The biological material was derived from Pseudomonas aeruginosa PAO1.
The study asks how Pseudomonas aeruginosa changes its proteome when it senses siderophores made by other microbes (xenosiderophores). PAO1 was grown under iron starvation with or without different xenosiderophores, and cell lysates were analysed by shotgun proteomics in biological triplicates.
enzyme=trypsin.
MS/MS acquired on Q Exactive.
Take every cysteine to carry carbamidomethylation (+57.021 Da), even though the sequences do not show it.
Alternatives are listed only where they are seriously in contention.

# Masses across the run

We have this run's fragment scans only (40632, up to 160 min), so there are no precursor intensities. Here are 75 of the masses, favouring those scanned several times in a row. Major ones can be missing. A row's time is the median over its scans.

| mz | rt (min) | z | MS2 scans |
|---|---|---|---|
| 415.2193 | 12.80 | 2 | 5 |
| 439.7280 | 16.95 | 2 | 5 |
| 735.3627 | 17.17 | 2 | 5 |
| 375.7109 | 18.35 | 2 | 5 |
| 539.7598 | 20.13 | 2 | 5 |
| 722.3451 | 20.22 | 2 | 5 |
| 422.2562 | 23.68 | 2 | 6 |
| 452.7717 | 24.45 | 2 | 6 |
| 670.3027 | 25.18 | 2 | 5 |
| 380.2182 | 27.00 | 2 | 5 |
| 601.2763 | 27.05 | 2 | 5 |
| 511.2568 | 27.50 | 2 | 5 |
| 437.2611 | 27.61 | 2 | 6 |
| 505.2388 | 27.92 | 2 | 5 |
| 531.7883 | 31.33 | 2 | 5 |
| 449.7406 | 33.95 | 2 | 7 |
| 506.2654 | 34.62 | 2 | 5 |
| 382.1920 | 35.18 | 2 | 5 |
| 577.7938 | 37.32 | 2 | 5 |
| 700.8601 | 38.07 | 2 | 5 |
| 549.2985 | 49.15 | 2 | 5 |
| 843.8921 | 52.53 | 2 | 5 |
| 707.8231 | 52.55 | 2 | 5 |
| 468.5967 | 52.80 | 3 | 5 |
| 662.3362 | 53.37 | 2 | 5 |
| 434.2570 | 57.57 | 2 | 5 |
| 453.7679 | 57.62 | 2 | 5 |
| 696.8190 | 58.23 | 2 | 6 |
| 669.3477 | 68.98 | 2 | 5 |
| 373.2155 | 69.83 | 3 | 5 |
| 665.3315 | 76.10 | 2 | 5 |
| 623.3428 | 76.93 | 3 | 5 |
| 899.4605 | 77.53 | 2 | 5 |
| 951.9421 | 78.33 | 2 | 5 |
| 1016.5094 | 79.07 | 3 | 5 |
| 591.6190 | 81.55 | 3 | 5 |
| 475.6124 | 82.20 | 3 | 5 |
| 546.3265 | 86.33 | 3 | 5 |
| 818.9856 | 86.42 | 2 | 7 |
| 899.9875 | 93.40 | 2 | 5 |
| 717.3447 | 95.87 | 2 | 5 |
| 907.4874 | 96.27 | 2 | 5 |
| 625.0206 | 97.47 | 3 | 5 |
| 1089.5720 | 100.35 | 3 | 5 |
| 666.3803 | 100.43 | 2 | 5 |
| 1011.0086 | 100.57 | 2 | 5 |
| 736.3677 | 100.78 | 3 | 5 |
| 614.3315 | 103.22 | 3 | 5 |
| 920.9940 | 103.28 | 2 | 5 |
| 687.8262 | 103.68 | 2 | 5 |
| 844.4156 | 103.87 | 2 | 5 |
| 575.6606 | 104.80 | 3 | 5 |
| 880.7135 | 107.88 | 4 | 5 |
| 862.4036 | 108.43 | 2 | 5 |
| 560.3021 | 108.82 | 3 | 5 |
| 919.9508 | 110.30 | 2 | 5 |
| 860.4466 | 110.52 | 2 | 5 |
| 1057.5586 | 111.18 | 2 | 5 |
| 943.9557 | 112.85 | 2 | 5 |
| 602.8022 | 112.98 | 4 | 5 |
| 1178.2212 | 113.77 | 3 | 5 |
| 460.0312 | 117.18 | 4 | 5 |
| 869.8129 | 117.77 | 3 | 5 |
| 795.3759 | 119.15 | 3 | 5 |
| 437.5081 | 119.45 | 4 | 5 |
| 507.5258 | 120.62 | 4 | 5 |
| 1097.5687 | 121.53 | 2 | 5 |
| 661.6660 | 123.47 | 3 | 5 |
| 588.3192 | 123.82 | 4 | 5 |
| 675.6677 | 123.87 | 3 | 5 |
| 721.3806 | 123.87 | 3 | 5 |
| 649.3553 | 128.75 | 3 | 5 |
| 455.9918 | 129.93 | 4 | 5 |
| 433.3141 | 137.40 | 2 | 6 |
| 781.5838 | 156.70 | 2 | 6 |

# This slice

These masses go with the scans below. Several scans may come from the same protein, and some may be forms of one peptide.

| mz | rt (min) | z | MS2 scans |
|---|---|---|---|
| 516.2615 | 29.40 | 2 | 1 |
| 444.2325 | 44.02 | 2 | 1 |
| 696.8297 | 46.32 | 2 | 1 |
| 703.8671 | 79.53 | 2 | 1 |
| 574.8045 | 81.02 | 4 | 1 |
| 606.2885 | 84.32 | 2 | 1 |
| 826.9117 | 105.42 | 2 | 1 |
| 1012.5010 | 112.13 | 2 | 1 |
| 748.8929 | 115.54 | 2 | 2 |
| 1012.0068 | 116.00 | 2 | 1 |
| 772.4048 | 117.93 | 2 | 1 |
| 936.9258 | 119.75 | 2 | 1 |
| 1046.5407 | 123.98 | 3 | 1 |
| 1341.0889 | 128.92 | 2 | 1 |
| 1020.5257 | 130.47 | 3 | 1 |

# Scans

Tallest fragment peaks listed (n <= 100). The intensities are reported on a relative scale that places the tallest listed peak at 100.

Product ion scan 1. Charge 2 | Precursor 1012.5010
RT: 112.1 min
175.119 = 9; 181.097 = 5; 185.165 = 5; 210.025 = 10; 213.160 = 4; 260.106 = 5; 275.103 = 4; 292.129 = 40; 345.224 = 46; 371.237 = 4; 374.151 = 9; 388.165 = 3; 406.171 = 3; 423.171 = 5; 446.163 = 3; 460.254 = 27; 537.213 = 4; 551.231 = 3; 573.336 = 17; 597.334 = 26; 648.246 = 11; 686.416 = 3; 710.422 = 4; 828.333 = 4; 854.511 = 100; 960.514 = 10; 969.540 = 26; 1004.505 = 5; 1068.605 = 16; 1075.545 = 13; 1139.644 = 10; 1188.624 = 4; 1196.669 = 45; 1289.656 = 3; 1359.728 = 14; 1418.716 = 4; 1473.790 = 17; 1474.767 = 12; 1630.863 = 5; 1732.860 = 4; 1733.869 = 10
Explained peaks: y1 +R 175.119, y3 +GL 345.224, y4 +N(deam) 460.254, y5 +L 573.336, y6 +I 686.416, y8 +PA 854.511, y9 +D 969.540, y10 +V 1068.605, y11 +A 1139.644, y12 +G 1196.669, y13 +Y 1359.728, y14 +N 1473.790, y16 +MQ 1732.860, b2 +YQ 292.129, b3 +M 423.171, b4 +Q 551.231, b6 +NY 828.333, b2-NH3 275.103, b5-NH3 648.246, QM internal 260.106, MQN internal 374.151, QMQ internal 388.165, QNY internal 406.171, MQNY internal 537.213
Candidate sequences:
  YQMQNYGAVDPAILN(deam)GLR - 0.99

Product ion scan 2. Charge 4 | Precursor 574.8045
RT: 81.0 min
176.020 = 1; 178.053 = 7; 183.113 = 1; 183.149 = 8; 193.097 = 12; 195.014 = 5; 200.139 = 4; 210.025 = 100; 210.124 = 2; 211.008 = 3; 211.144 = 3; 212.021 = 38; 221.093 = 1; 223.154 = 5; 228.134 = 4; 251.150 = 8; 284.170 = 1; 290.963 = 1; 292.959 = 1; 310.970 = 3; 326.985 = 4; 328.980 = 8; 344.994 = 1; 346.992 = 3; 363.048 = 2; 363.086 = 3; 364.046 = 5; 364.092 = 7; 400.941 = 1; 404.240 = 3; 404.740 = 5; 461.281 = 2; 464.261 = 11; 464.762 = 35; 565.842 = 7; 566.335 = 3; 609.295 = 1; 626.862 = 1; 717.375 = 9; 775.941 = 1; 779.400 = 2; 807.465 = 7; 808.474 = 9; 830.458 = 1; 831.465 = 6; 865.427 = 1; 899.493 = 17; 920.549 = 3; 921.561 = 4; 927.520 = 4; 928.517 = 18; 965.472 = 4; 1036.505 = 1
Explained peaks: no assignments
Candidate sequences: unidentified

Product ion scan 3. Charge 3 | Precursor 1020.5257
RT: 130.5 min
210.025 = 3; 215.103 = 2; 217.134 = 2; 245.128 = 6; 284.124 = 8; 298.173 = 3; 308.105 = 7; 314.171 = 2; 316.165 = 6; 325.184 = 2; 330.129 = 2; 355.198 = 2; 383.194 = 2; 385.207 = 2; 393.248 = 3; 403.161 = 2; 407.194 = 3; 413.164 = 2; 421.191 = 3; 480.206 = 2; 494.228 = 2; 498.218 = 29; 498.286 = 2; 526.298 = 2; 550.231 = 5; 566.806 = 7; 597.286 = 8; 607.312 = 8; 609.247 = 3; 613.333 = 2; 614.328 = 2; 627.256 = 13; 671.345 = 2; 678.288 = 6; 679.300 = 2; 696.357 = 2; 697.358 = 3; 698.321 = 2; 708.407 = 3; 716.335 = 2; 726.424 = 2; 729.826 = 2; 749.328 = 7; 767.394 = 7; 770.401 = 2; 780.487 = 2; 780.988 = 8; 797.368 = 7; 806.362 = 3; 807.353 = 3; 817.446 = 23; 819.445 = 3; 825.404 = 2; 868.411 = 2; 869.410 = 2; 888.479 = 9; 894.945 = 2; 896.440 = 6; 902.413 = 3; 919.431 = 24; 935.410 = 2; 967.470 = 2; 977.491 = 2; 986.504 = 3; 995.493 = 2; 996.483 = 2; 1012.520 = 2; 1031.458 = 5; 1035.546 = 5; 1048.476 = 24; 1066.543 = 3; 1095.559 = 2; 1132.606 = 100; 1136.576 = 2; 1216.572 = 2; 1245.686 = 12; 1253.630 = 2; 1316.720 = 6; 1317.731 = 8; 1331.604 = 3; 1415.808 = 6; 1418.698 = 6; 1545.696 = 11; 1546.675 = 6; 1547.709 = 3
Explained peaks: y3 +MEK 407.194, y5 +SI 607.312, y7 +PI 817.446, y8 +A 888.479, y9 +F 1035.546, y10 +P 1132.606, y10²⁺ 566.806, y11 +I 1245.686, y12 +A 1316.720, y13 +V 1415.808, y13²⁺ 708.407, b2 +FC 308.105, b3 +L 421.191, b4 +E 550.231, b5 +Q 678.288, b6 +A 749.328, b7 +G 806.362, b8 +I 919.431, b9 +E 1048.476, b11 +PA 1216.572, b12 +D 1331.604, b14 +VD 1545.696, b8-NH3 902.413, b9-NH3 1031.458, DV internal 215.103, PF-CO internal 217.134, PF internal 245.128, PAD internal 284.124, PIS internal 298.173, VDV internal 314.171, PFA internal 316.165, DVD internal 330.129, PADV internal 383.194, DVVA internal 385.207, CLE internal 403.161, EPAD internal 413.164, PADVD internal 498.218, PFAPI internal 526.298, PADVDV internal 597.286, PFAPIS internal 613.333, PISIME internal 671.345, y12 13C 1317.731
Candidate sequences:
  FCLEQAGIEPADVDVVAIPFAPISIMEK - 0.99

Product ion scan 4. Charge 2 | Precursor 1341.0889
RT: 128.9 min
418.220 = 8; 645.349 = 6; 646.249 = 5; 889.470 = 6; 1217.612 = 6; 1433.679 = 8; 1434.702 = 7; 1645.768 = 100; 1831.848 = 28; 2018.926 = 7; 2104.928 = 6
Explained peaks: y3 +GWR 418.220, y5 +NL 645.349, y7 +ML 889.470, y10 +QAE 1217.612, y12 +SE 1433.679, y14 +PD 1645.768, y15 +W 1831.848, y17 +SW 2104.928, b6-H2O 646.249
Candidate sequences:
  EGDQFSWWPDSEQAEMLNLGWR - 0.90

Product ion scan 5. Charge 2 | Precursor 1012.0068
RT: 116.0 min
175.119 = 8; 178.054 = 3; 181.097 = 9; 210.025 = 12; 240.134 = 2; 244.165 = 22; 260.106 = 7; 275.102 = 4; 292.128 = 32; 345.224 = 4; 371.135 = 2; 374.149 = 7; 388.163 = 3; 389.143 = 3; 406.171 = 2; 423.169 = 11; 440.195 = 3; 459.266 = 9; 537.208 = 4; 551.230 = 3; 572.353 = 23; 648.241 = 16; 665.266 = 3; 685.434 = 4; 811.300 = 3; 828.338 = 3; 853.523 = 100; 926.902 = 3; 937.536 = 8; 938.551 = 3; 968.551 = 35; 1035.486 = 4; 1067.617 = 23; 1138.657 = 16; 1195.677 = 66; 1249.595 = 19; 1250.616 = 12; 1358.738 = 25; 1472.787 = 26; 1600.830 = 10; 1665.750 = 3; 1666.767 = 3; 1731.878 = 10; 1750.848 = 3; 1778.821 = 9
Against scan 1, this peptide measures about 0.99 Da lighter. Shared peaks include that scan's b2, b3, b4, b6, y1 and y3. Shifted by that mass: scan 1's y4 to 459.266, y5 to 572.353, y6 to 685.434, y8 to 853.523, y9 to 968.551.
Explained peaks: y1 +R 175.119, y3 +GL 345.224, y4 +N 459.266, y5 +L 572.353, y6 +I 685.434, y8 +PA 853.523, y9 +D 968.551, y10 +V 1067.617, y11 +A 1138.657, y12 +G 1195.677, y13 +Y 1358.738, y14 +N 1472.787, y15 +Q 1600.830, y16 +M 1731.878, b2 +YQ 292.128, b3 +M 423.169, b4 +Q 551.230, b5 +N 665.266, b6 +Y 828.338, b2-NH3 275.102, b5-NH3 648.241, b6-NH3 811.300, QM internal 260.106, MQN internal 374.149, QMQ internal 388.163, QNY internal 406.171, MQNY internal 537.208
Candidate sequences:
  YQMQNYGAVDPAILNGLR - 0.99

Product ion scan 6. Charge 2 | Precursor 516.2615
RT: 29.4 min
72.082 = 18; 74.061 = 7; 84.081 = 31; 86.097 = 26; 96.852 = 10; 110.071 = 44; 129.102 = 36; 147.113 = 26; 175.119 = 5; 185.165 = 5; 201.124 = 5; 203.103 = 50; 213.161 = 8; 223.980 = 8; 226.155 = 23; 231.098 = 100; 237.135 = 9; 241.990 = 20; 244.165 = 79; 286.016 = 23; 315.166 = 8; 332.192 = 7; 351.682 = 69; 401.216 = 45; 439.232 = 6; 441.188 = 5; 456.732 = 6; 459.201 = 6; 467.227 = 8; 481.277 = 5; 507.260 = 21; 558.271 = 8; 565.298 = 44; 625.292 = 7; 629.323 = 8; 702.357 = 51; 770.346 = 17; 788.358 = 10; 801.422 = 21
Explained peaks: y1 +K 147.113, y2 +P 244.165, y5 +GTY 565.298, y6 +H 702.357, y6²⁺ 351.682, y7 +V 801.422, y7²⁺ 401.216, b2 +TE 231.098, b4 +VH 467.227, b6 +GT 625.292, b7 +Y 788.358, y1-H2O 129.102, y2-H2O 226.155, y8-H2O²⁺ 456.732, b7-H2O 770.346, a1 74.061, a2 203.103, a4 439.232, parent-H2O²⁺ 507.260, VH internal 237.135, HGTY internal 459.201, imm V 72.082, imm K-NH3 84.081, imm H 110.071
Candidate sequences:
  TEVHGTYPK - 0.99

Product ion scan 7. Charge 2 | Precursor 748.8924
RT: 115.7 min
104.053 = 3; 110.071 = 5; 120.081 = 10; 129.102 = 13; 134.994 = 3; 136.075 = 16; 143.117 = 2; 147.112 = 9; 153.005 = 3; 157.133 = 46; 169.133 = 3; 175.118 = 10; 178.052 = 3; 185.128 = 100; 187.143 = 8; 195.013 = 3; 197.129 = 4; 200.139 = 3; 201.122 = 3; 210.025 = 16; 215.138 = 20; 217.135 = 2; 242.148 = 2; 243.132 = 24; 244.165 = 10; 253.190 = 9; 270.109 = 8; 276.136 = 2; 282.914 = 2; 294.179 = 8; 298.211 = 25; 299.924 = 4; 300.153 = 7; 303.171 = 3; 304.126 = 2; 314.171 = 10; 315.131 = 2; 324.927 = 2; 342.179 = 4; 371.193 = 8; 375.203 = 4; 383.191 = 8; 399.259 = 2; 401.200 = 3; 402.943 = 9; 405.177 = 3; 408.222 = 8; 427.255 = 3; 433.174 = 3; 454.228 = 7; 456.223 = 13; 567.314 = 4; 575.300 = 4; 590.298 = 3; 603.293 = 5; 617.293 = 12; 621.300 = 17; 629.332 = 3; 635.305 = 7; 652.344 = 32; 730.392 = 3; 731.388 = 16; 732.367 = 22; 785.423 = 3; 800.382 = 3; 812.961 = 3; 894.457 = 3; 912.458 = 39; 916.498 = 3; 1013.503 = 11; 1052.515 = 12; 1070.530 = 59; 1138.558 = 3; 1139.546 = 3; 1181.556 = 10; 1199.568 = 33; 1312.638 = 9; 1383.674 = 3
Explained peaks: y1 +K 147.112, y2 +F 294.179, y3 +N 408.222, y5 +PF 652.344, y6²⁺ +P 375.203, y7 +Y 912.458, y8 +T 1013.503, y9 +G 1070.530, y10 +E 1199.568, y11 +L 1312.638, y12 +A 1383.674, b2 +IA 185.128, b3 +L 298.211, b4 +E 427.255, y1-H2O 129.102, y6-NH3 732.367, y9-H2O 1052.515, y10-H2O 1181.556, b6-H2O 567.314, a2 157.133, a4 399.259, LE-CO internal 215.138, LE internal 243.132, LEG internal 300.153, ALE internal 314.171, PPF internal 342.179, ALEG internal 371.193, LEGT internal 401.200, PPFN internal 456.223, PPFNF internal 603.293, imm F 120.081, imm Y 136.075
Candidate sequences:
  IALEGTYPPFNFK - 0.99

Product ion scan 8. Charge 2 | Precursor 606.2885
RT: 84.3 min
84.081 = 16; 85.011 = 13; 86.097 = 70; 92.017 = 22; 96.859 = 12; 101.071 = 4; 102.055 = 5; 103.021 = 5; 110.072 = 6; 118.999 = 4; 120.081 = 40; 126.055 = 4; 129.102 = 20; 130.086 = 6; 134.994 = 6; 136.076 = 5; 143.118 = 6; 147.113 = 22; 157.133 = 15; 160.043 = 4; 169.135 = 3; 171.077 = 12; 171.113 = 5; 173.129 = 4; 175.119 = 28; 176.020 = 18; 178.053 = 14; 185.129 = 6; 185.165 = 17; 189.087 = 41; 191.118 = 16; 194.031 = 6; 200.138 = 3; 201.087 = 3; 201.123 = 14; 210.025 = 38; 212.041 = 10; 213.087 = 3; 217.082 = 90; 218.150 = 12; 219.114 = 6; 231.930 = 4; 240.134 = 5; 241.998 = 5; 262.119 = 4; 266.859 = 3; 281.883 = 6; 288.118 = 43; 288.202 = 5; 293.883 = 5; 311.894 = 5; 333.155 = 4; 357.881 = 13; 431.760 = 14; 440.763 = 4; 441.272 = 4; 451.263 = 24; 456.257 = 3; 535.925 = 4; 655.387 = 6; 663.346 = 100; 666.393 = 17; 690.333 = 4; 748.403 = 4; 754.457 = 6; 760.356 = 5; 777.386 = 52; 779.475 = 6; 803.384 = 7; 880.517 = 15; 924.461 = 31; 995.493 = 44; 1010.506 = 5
Explained peaks: y1 +R 175.119, y2 +L 288.202, y3 +Y 451.263, y5 +PD 663.346, y6 +N 777.386, y7 +F 924.461, y8 +A 995.493, b2 +SE 217.082, b3 +A 288.118, y6-NH3 760.356, a2 189.087, AF-CO internal 191.118, EA internal 201.087, PD internal 213.087, AF internal 219.114, FN internal 262.119, AFN internal 333.155, imm L/I 86.097, imm E 102.055, imm F 120.081, imm Y 136.076
Candidate sequences:
  SEAFNPDYLR - 0.99

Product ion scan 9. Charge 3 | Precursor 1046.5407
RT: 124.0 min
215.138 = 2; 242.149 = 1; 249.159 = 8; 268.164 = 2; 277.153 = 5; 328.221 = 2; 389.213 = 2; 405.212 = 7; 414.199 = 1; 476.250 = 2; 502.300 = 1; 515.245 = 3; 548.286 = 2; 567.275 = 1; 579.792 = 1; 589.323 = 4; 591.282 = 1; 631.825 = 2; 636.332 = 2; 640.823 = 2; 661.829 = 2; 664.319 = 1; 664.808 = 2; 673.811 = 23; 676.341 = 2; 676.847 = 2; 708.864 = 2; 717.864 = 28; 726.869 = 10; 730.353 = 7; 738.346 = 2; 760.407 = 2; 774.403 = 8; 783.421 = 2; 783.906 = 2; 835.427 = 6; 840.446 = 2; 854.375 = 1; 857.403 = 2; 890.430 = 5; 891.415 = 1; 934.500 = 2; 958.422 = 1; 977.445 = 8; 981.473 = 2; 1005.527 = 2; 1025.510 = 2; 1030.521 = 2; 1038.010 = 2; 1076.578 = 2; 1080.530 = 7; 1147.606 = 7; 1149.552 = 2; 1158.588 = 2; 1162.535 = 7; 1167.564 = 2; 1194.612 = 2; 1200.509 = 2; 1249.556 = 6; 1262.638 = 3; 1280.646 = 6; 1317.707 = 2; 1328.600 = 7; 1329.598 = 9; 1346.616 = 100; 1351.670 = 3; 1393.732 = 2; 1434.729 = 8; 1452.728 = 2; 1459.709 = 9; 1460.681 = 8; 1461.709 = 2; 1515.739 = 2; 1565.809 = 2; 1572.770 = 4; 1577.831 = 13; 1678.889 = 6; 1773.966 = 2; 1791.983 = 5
Explained peaks: y3 +NQK 389.213, y4 +L 502.300, y5 +S 589.323, y8 +GDE 890.430, y9 +S 977.445, y11 +GQ 1162.535, y12 +S 1249.556, y13 +P 1346.616, y13²⁺ 673.811, y14 +L 1459.709, y14²⁺ 730.353, y15 +L 1572.770, b2 +YL 277.153, b3 +Q 405.212, b4 +A 476.250, b5 +D 591.282, b6 +F 738.346, b8 +DK 981.473, b9 +V 1080.530, b10 +S 1167.564, b11 +I 1280.646, b11²⁺ 640.823, b12 +A 1351.670, b12²⁺ 676.341, b13 +T 1452.728, b13²⁺ 726.869, b14 +L 1565.809, b14²⁺ 783.421, b15 +L 1678.889, b16 +L 1791.983, y13-H2O 1328.600, y13-NH3 1329.598, y13-H2O²⁺ 664.808, b10-H2O 1149.552, b11-H2O 1262.638, b11-H2O²⁺ 631.825, b13-H2O 1434.729, b13-H2O²⁺ 717.864, b14-H2O²⁺ 774.403, b16-H2O 1773.966, a2 249.159, TL internal 215.138, LQ internal 242.149, TLL internal 328.221, b12²⁺ 13C 676.847
Candidate sequences:
  YLQADFDKVSIATLLLPSGQSGDESLNQK - 0.99
Probably co-isolated: IANDTPYGLAAAVWTSNLSK, 2+, precursor 1046.54. Ions: b4 414.199, b5 515.245, y7 835.427, y8 934.500, y9 1005.527, y11 1147.606, y13 1317.707, y15 1577.831

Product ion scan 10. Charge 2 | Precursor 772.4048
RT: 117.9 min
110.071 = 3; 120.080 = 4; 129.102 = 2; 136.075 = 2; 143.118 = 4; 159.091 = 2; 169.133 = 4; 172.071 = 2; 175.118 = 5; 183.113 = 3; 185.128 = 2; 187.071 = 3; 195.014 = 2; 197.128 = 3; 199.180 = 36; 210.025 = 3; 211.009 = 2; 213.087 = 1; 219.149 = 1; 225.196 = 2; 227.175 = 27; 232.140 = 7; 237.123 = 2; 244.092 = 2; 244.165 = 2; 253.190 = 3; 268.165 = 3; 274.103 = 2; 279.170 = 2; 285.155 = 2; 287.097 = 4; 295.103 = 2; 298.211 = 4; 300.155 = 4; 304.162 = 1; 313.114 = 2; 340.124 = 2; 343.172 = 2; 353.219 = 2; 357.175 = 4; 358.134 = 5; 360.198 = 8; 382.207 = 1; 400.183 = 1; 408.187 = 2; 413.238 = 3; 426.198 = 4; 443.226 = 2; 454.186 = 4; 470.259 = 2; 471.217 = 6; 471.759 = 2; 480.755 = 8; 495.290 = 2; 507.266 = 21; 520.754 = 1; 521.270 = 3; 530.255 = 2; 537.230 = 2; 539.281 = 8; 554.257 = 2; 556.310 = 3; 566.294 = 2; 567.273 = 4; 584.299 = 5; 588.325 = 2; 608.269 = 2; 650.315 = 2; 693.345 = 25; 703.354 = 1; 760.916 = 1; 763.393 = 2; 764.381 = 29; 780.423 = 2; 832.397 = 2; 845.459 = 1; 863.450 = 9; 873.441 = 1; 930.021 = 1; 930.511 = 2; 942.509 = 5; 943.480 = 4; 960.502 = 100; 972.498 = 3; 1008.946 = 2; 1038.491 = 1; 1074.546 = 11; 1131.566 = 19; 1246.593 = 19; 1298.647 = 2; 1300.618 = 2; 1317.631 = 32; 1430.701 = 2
Explained peaks: y1 +R 175.118, y2 +G 232.140, y3 +Q 360.198, y4 +F 507.266, y5 +W 693.345, y6 +A 764.381, y7 +V 863.450, y8 +P 960.502, y8²⁺ 480.755, y9 +N 1074.546, y10 +G 1131.566, y11 +D 1246.593, y12 +A 1317.631, y13 +L 1430.701, b2 +IL 227.175, b3 +A 298.211, b4 +D 413.238, b5 +G 470.259, b6 +N 584.299, b8 +PV 780.423, y3-NH3 343.172, y8-NH3 943.480, y12-H2O²⁺ 650.315, b6-NH3 567.273, a2 199.180, a6 556.310, parent-H2O²⁺ 763.393, PV-CO internal 169.133, GN internal 172.071, LA internal 185.128, AD internal 187.071, PV internal 197.128, ADG internal 244.092, PVA internal 268.165, DGN internal 287.097, LAD internal 300.155, LADG internal 357.175, ADGN internal 358.134, NPVA internal 382.207, imm F 120.080, imm W 159.091
Candidate sequences:
  ILADGNPVAWFQGR - 0.99

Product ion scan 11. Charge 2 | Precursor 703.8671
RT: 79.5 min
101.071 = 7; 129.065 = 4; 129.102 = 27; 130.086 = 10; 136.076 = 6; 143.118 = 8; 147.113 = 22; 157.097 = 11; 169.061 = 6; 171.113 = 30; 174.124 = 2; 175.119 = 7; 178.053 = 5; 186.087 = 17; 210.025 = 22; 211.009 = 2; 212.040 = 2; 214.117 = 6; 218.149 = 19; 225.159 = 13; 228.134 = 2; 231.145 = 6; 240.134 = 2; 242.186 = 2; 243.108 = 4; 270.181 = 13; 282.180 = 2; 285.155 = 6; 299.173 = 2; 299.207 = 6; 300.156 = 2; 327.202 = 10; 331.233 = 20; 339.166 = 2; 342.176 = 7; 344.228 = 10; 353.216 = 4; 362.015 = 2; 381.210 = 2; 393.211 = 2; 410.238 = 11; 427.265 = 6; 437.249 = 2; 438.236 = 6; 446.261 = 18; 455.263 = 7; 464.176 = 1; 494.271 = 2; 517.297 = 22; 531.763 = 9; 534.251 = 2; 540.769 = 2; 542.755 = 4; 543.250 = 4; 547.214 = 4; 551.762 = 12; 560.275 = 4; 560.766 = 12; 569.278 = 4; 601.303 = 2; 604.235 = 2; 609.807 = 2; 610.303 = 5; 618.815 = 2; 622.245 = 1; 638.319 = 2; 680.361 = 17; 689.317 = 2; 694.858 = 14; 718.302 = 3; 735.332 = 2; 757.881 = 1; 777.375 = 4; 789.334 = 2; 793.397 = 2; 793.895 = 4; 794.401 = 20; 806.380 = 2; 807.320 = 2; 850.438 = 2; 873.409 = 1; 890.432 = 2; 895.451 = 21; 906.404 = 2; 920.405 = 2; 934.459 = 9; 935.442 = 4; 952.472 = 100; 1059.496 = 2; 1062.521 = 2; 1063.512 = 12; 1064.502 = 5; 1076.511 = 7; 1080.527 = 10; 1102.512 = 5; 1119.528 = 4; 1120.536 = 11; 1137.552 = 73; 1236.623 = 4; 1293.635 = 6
Explained peaks: y1 +K 147.113, y2 +A 218.149, y3 +L 331.233, y4 +D 446.261, y5 +A 517.297, y6 +Y 680.361, y7 +N 794.401, y8 +T 895.451, y9 +G 952.472, y10 +Q 1080.527, y10²⁺ 540.769, y11 +G 1137.552, y11²⁺ 569.278, y12 +V 1236.623, y12²⁺ 618.815, y13 +G 1293.635, b2 +LG 171.113, b3 +V 270.181, b4 +G 327.202, b5 +Q 455.263, b9 890.432, y1-H2O 129.102, y1-NH3 130.086, y7-NH3 777.375, y9-H2O 934.459, y9-NH3 935.442, y10-H2O 1062.521, y10-NH3 1063.512, y10-H2O²⁺ 531.763, y11-NH3 1120.536, y11-H2O²⁺ 560.275, y11-NH3²⁺ 560.766, y12-H2O²⁺ 609.807, y12-NH3²⁺ 610.303, y13-H2O²⁺ 638.319, b5-H2O 437.249, b5-NH3 438.236, b6-H2O 494.271, b9-NH3 873.409, a2 143.118, a3 242.186, a4 299.207, a5 427.265, parent-H2O²⁺ 694.858, GV internal 157.097, GQ internal 186.087, GVG internal 214.117, GQG internal 243.108, VGQ internal 285.155, ADL internal 300.156, GVGQ internal 342.176, NYAD internal 464.176, imm Q 101.071, imm Y 136.076
Candidate sequences:
  LGVGQGTNYADLAK - 0.99

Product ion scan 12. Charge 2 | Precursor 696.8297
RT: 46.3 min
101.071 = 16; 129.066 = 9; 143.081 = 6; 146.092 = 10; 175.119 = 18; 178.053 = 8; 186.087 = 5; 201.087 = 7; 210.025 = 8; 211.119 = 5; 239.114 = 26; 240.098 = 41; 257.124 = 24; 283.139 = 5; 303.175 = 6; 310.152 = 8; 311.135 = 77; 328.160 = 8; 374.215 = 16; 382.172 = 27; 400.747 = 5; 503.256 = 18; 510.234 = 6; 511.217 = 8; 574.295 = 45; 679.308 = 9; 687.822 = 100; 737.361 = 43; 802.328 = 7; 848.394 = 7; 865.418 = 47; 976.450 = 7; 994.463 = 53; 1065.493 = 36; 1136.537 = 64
Explained peaks: y1 +R 175.119, y2 +Q 303.175, y3 +A 374.215, y4 +E 503.256, y5 +A 574.295, y6 +Y 737.361, y7 +Q 865.418, y8 +E 994.463, y9 +A 1065.493, y10 +A 1136.537, b2 +QQ 257.124, b3 +A 328.160, y7-NH3 848.394, y8-H2O 976.450, b2-H2O 239.114, b2-NH3 240.098, b3-H2O 310.152, b3-NH3 311.135, b4-NH3 382.172, b5-H2O 510.234, b5-NH3 511.217, b7-NH3 802.328, a1 101.071, parent-H2O²⁺ 687.822, AA internal 143.081, AE internal 201.087
Candidate sequences:
  QQAAEQYAEAQR - 0.99

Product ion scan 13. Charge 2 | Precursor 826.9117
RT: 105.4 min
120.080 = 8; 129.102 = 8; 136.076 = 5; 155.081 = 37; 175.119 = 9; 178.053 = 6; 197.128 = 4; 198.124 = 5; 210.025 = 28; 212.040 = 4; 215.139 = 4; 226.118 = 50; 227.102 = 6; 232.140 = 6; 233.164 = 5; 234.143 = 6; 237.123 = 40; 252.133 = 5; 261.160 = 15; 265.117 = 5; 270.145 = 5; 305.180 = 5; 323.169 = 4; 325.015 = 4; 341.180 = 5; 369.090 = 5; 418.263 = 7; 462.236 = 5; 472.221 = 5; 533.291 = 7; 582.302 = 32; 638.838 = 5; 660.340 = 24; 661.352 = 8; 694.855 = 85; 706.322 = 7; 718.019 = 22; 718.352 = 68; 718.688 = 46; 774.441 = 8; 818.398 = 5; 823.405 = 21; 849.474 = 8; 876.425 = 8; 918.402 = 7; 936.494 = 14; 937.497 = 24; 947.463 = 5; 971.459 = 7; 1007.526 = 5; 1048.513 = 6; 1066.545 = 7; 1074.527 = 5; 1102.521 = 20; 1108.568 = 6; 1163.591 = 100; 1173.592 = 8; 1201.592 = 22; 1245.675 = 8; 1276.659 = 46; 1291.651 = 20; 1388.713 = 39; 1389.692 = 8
Explained peaks: y2 +SK 234.143, y3 +A 305.180, y4 +L 418.263, y5 +D 533.291, y6 +Q 661.352, y7 +L 774.441, y8 +Y 937.497, y9 +E 1066.545, y10 +P 1163.591, y10²⁺ 582.302, y12 +GA 1291.651, y13 +P 1388.713, y13²⁺ 694.855, b2 +TY 265.117, y1-H2O 129.102, y9-H2O 1048.513, b5-H2O 472.221, b10-H2O 1102.521, a2 237.123, parent-NH3²⁺ 818.398, PG internal 155.081, PGA internal 226.118, PE internal 227.102, PGAP internal 323.169, imm Y 136.076
Candidate sequences:
  TYPGAPEYLQDLASK - 0.99
Probably co-isolated: IERDSMGELAVPATALYGAQTQR, 3+, precursor 826.42. Ions: y1 175.119, y6 660.340, y7 823.405, b8 918.402, y8 936.494, y9 1007.526, y10 1108.568, b11 1201.592, y12 1276.659

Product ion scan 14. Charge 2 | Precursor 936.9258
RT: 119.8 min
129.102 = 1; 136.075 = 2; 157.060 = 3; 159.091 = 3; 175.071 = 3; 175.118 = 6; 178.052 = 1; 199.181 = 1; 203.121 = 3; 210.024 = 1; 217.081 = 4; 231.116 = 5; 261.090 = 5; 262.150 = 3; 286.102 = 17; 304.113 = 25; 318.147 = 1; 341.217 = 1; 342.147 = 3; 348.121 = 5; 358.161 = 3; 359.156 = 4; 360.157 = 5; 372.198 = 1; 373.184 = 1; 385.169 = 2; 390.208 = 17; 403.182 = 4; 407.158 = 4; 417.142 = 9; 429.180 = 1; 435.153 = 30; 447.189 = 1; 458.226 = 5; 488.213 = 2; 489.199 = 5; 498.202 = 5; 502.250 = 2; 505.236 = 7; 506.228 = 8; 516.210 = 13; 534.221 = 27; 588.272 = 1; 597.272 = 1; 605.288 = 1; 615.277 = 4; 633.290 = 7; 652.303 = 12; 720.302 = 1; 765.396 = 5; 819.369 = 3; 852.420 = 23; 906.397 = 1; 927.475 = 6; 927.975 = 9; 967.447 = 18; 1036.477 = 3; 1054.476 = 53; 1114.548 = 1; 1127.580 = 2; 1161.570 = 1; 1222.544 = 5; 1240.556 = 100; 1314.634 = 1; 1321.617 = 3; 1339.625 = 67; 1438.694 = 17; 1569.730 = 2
Explained peaks: y1 +R 175.118, y2 +S 262.150, y3 +Q 390.208, y4 +D 505.236, y5 +F 652.303, y7 +SL 852.420, y8 +D 967.447, y9 +S 1054.476, y10 +W 1240.556, y11 +V 1339.625, y12 +V 1438.694, y13 +M 1569.730, b2 +SS 175.071, b3 +E 304.113, b4 +M 435.153, b5 +V 534.221, b6 +V 633.290, b7 +W 819.369, b8 +S 906.397, y3-H2O 372.198, y3-NH3 373.184, y4-NH3 488.213, y10-H2O 1222.544, y11-H2O 1321.617, b2-H2O 157.060, b3-H2O 286.102, b4-H2O 417.142, b5-H2O 516.210, b6-H2O 615.277, a4 407.158, a5 506.228, MV-CO internal 203.121, SE internal 217.081, MV internal 231.116, EM internal 261.090, EMV-H2O internal 342.147, SEM internal 348.121, EMV internal 360.157, SDSL internal 403.182, SEMV internal 447.189, imm W 159.091
Candidate sequences:
  SSEMVVWSDSLFDQSR - 0.99

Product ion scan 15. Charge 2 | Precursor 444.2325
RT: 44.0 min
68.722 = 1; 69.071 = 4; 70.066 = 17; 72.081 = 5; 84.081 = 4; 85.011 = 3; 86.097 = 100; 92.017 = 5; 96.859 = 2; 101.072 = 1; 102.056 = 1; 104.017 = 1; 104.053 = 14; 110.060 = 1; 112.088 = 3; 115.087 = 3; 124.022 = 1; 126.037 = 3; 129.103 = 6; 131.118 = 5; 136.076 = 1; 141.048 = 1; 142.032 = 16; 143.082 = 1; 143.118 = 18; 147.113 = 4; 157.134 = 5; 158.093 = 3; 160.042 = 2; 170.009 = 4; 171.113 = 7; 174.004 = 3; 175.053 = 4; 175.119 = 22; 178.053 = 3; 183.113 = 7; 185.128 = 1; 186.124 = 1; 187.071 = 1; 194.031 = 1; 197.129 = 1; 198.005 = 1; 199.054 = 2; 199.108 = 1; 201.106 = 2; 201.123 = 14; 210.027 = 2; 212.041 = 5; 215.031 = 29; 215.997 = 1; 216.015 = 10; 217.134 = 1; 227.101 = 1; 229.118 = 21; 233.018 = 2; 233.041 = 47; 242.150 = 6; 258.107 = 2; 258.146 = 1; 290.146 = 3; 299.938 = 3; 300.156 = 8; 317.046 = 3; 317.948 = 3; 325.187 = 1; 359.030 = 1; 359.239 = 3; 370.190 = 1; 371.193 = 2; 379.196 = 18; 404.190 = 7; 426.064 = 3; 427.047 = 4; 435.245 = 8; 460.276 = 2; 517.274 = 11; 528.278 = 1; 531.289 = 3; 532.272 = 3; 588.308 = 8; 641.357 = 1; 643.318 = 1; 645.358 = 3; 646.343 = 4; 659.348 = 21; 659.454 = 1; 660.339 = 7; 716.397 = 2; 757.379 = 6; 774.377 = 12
Explained peaks: y1 +R 175.119, y2 +D 290.146, y3 +N 404.190, y4 +L 517.274, y5 +A 588.308, y6 +A 659.348, y7 +D 774.377, b2 +ID 229.118, b3 +A 300.156, b4 +A 371.193, y1-NH3 158.093, a2 201.123, DAA internal 258.107, imm L/I 86.097, imm R-NH3 112.088
Candidate sequences:
  IDAALNDR - 0.99

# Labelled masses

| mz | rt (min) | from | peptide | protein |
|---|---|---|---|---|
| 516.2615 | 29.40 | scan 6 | TEVHGTYPK | rhlR |
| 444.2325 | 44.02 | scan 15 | IDAALNDR | L-cysteine transporter of ABC system FliY (Q9I6H7) |
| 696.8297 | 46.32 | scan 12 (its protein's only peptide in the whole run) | QQAAEQYAEAQR | Uncharacterized protein (A0A6B1YGR5) (rests on one peptide) |
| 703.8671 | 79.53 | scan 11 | LGVGQGTNYADLAK | L-cysteine transporter of ABC system FliY (Q9I6H7) |
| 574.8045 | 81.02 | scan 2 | unknown | - |
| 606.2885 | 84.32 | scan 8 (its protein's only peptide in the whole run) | SEAFNPDYLR | Serine aminopeptidase S33 domain-containing protein (Q9I6I3) (rests on one peptide) |
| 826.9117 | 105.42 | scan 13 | TYPGAPEYLQDLASK | L-cysteine transporter of ABC system FliY (Q9I6H7) |
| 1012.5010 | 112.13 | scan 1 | YQMQNYGAVDPAILN(deam)GLR | rhlR |
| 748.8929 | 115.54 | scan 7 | IALEGTYPPFNFK | L-cysteine transporter of ABC system FliY (Q9I6H7) |
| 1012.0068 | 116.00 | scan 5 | YQMQNYGAVDPAILNGLR | rhlR |
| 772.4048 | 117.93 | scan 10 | ILADGNPVAWFQGR | Probable carbamoyl transferase (Q9HUG0) |
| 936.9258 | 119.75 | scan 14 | SSEMVVWSDSLFDQSR | rhlR |
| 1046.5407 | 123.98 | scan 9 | YLQADFDKVSIATLLLPSGQSGDESLNQK | crc |
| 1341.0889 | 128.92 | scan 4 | EGDQFSWWPDSEQAEMLNLGWR | crc |
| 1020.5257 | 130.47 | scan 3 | FCLEQAGIEPADVDVVAIPFAPISIMEK | Probable carbamoyl transferase (Q9HUG0) |

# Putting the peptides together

- Scans 1, 5, 6 and 14: 3 peptides of HTH-type quorum-sensing regulator RhlR (rhlR, P54292). These scans cover residues 58-66 and 72-105 of its 241 residues.
- Scans 3 and 10: 2 peptides of Probable carbamoyl transferase (PA5005, Q9HUG0). These scans cover residues 52-79 and 408-421 of its 585 residues.
- Scans 4 and 9: 2 peptides of Catabolite repression control protein (crc, G3XDB0). These scans cover residues 94-122 and 197-218 of its 259 residues.
- Scans 7, 11, 13 and 15: 4 peptides of L-cysteine transporter of ABC system FliY (PA0314, Q9I6H7). These scans cover residues 34-46, 140-153, 162-176 and 178-185 of its 256 residues.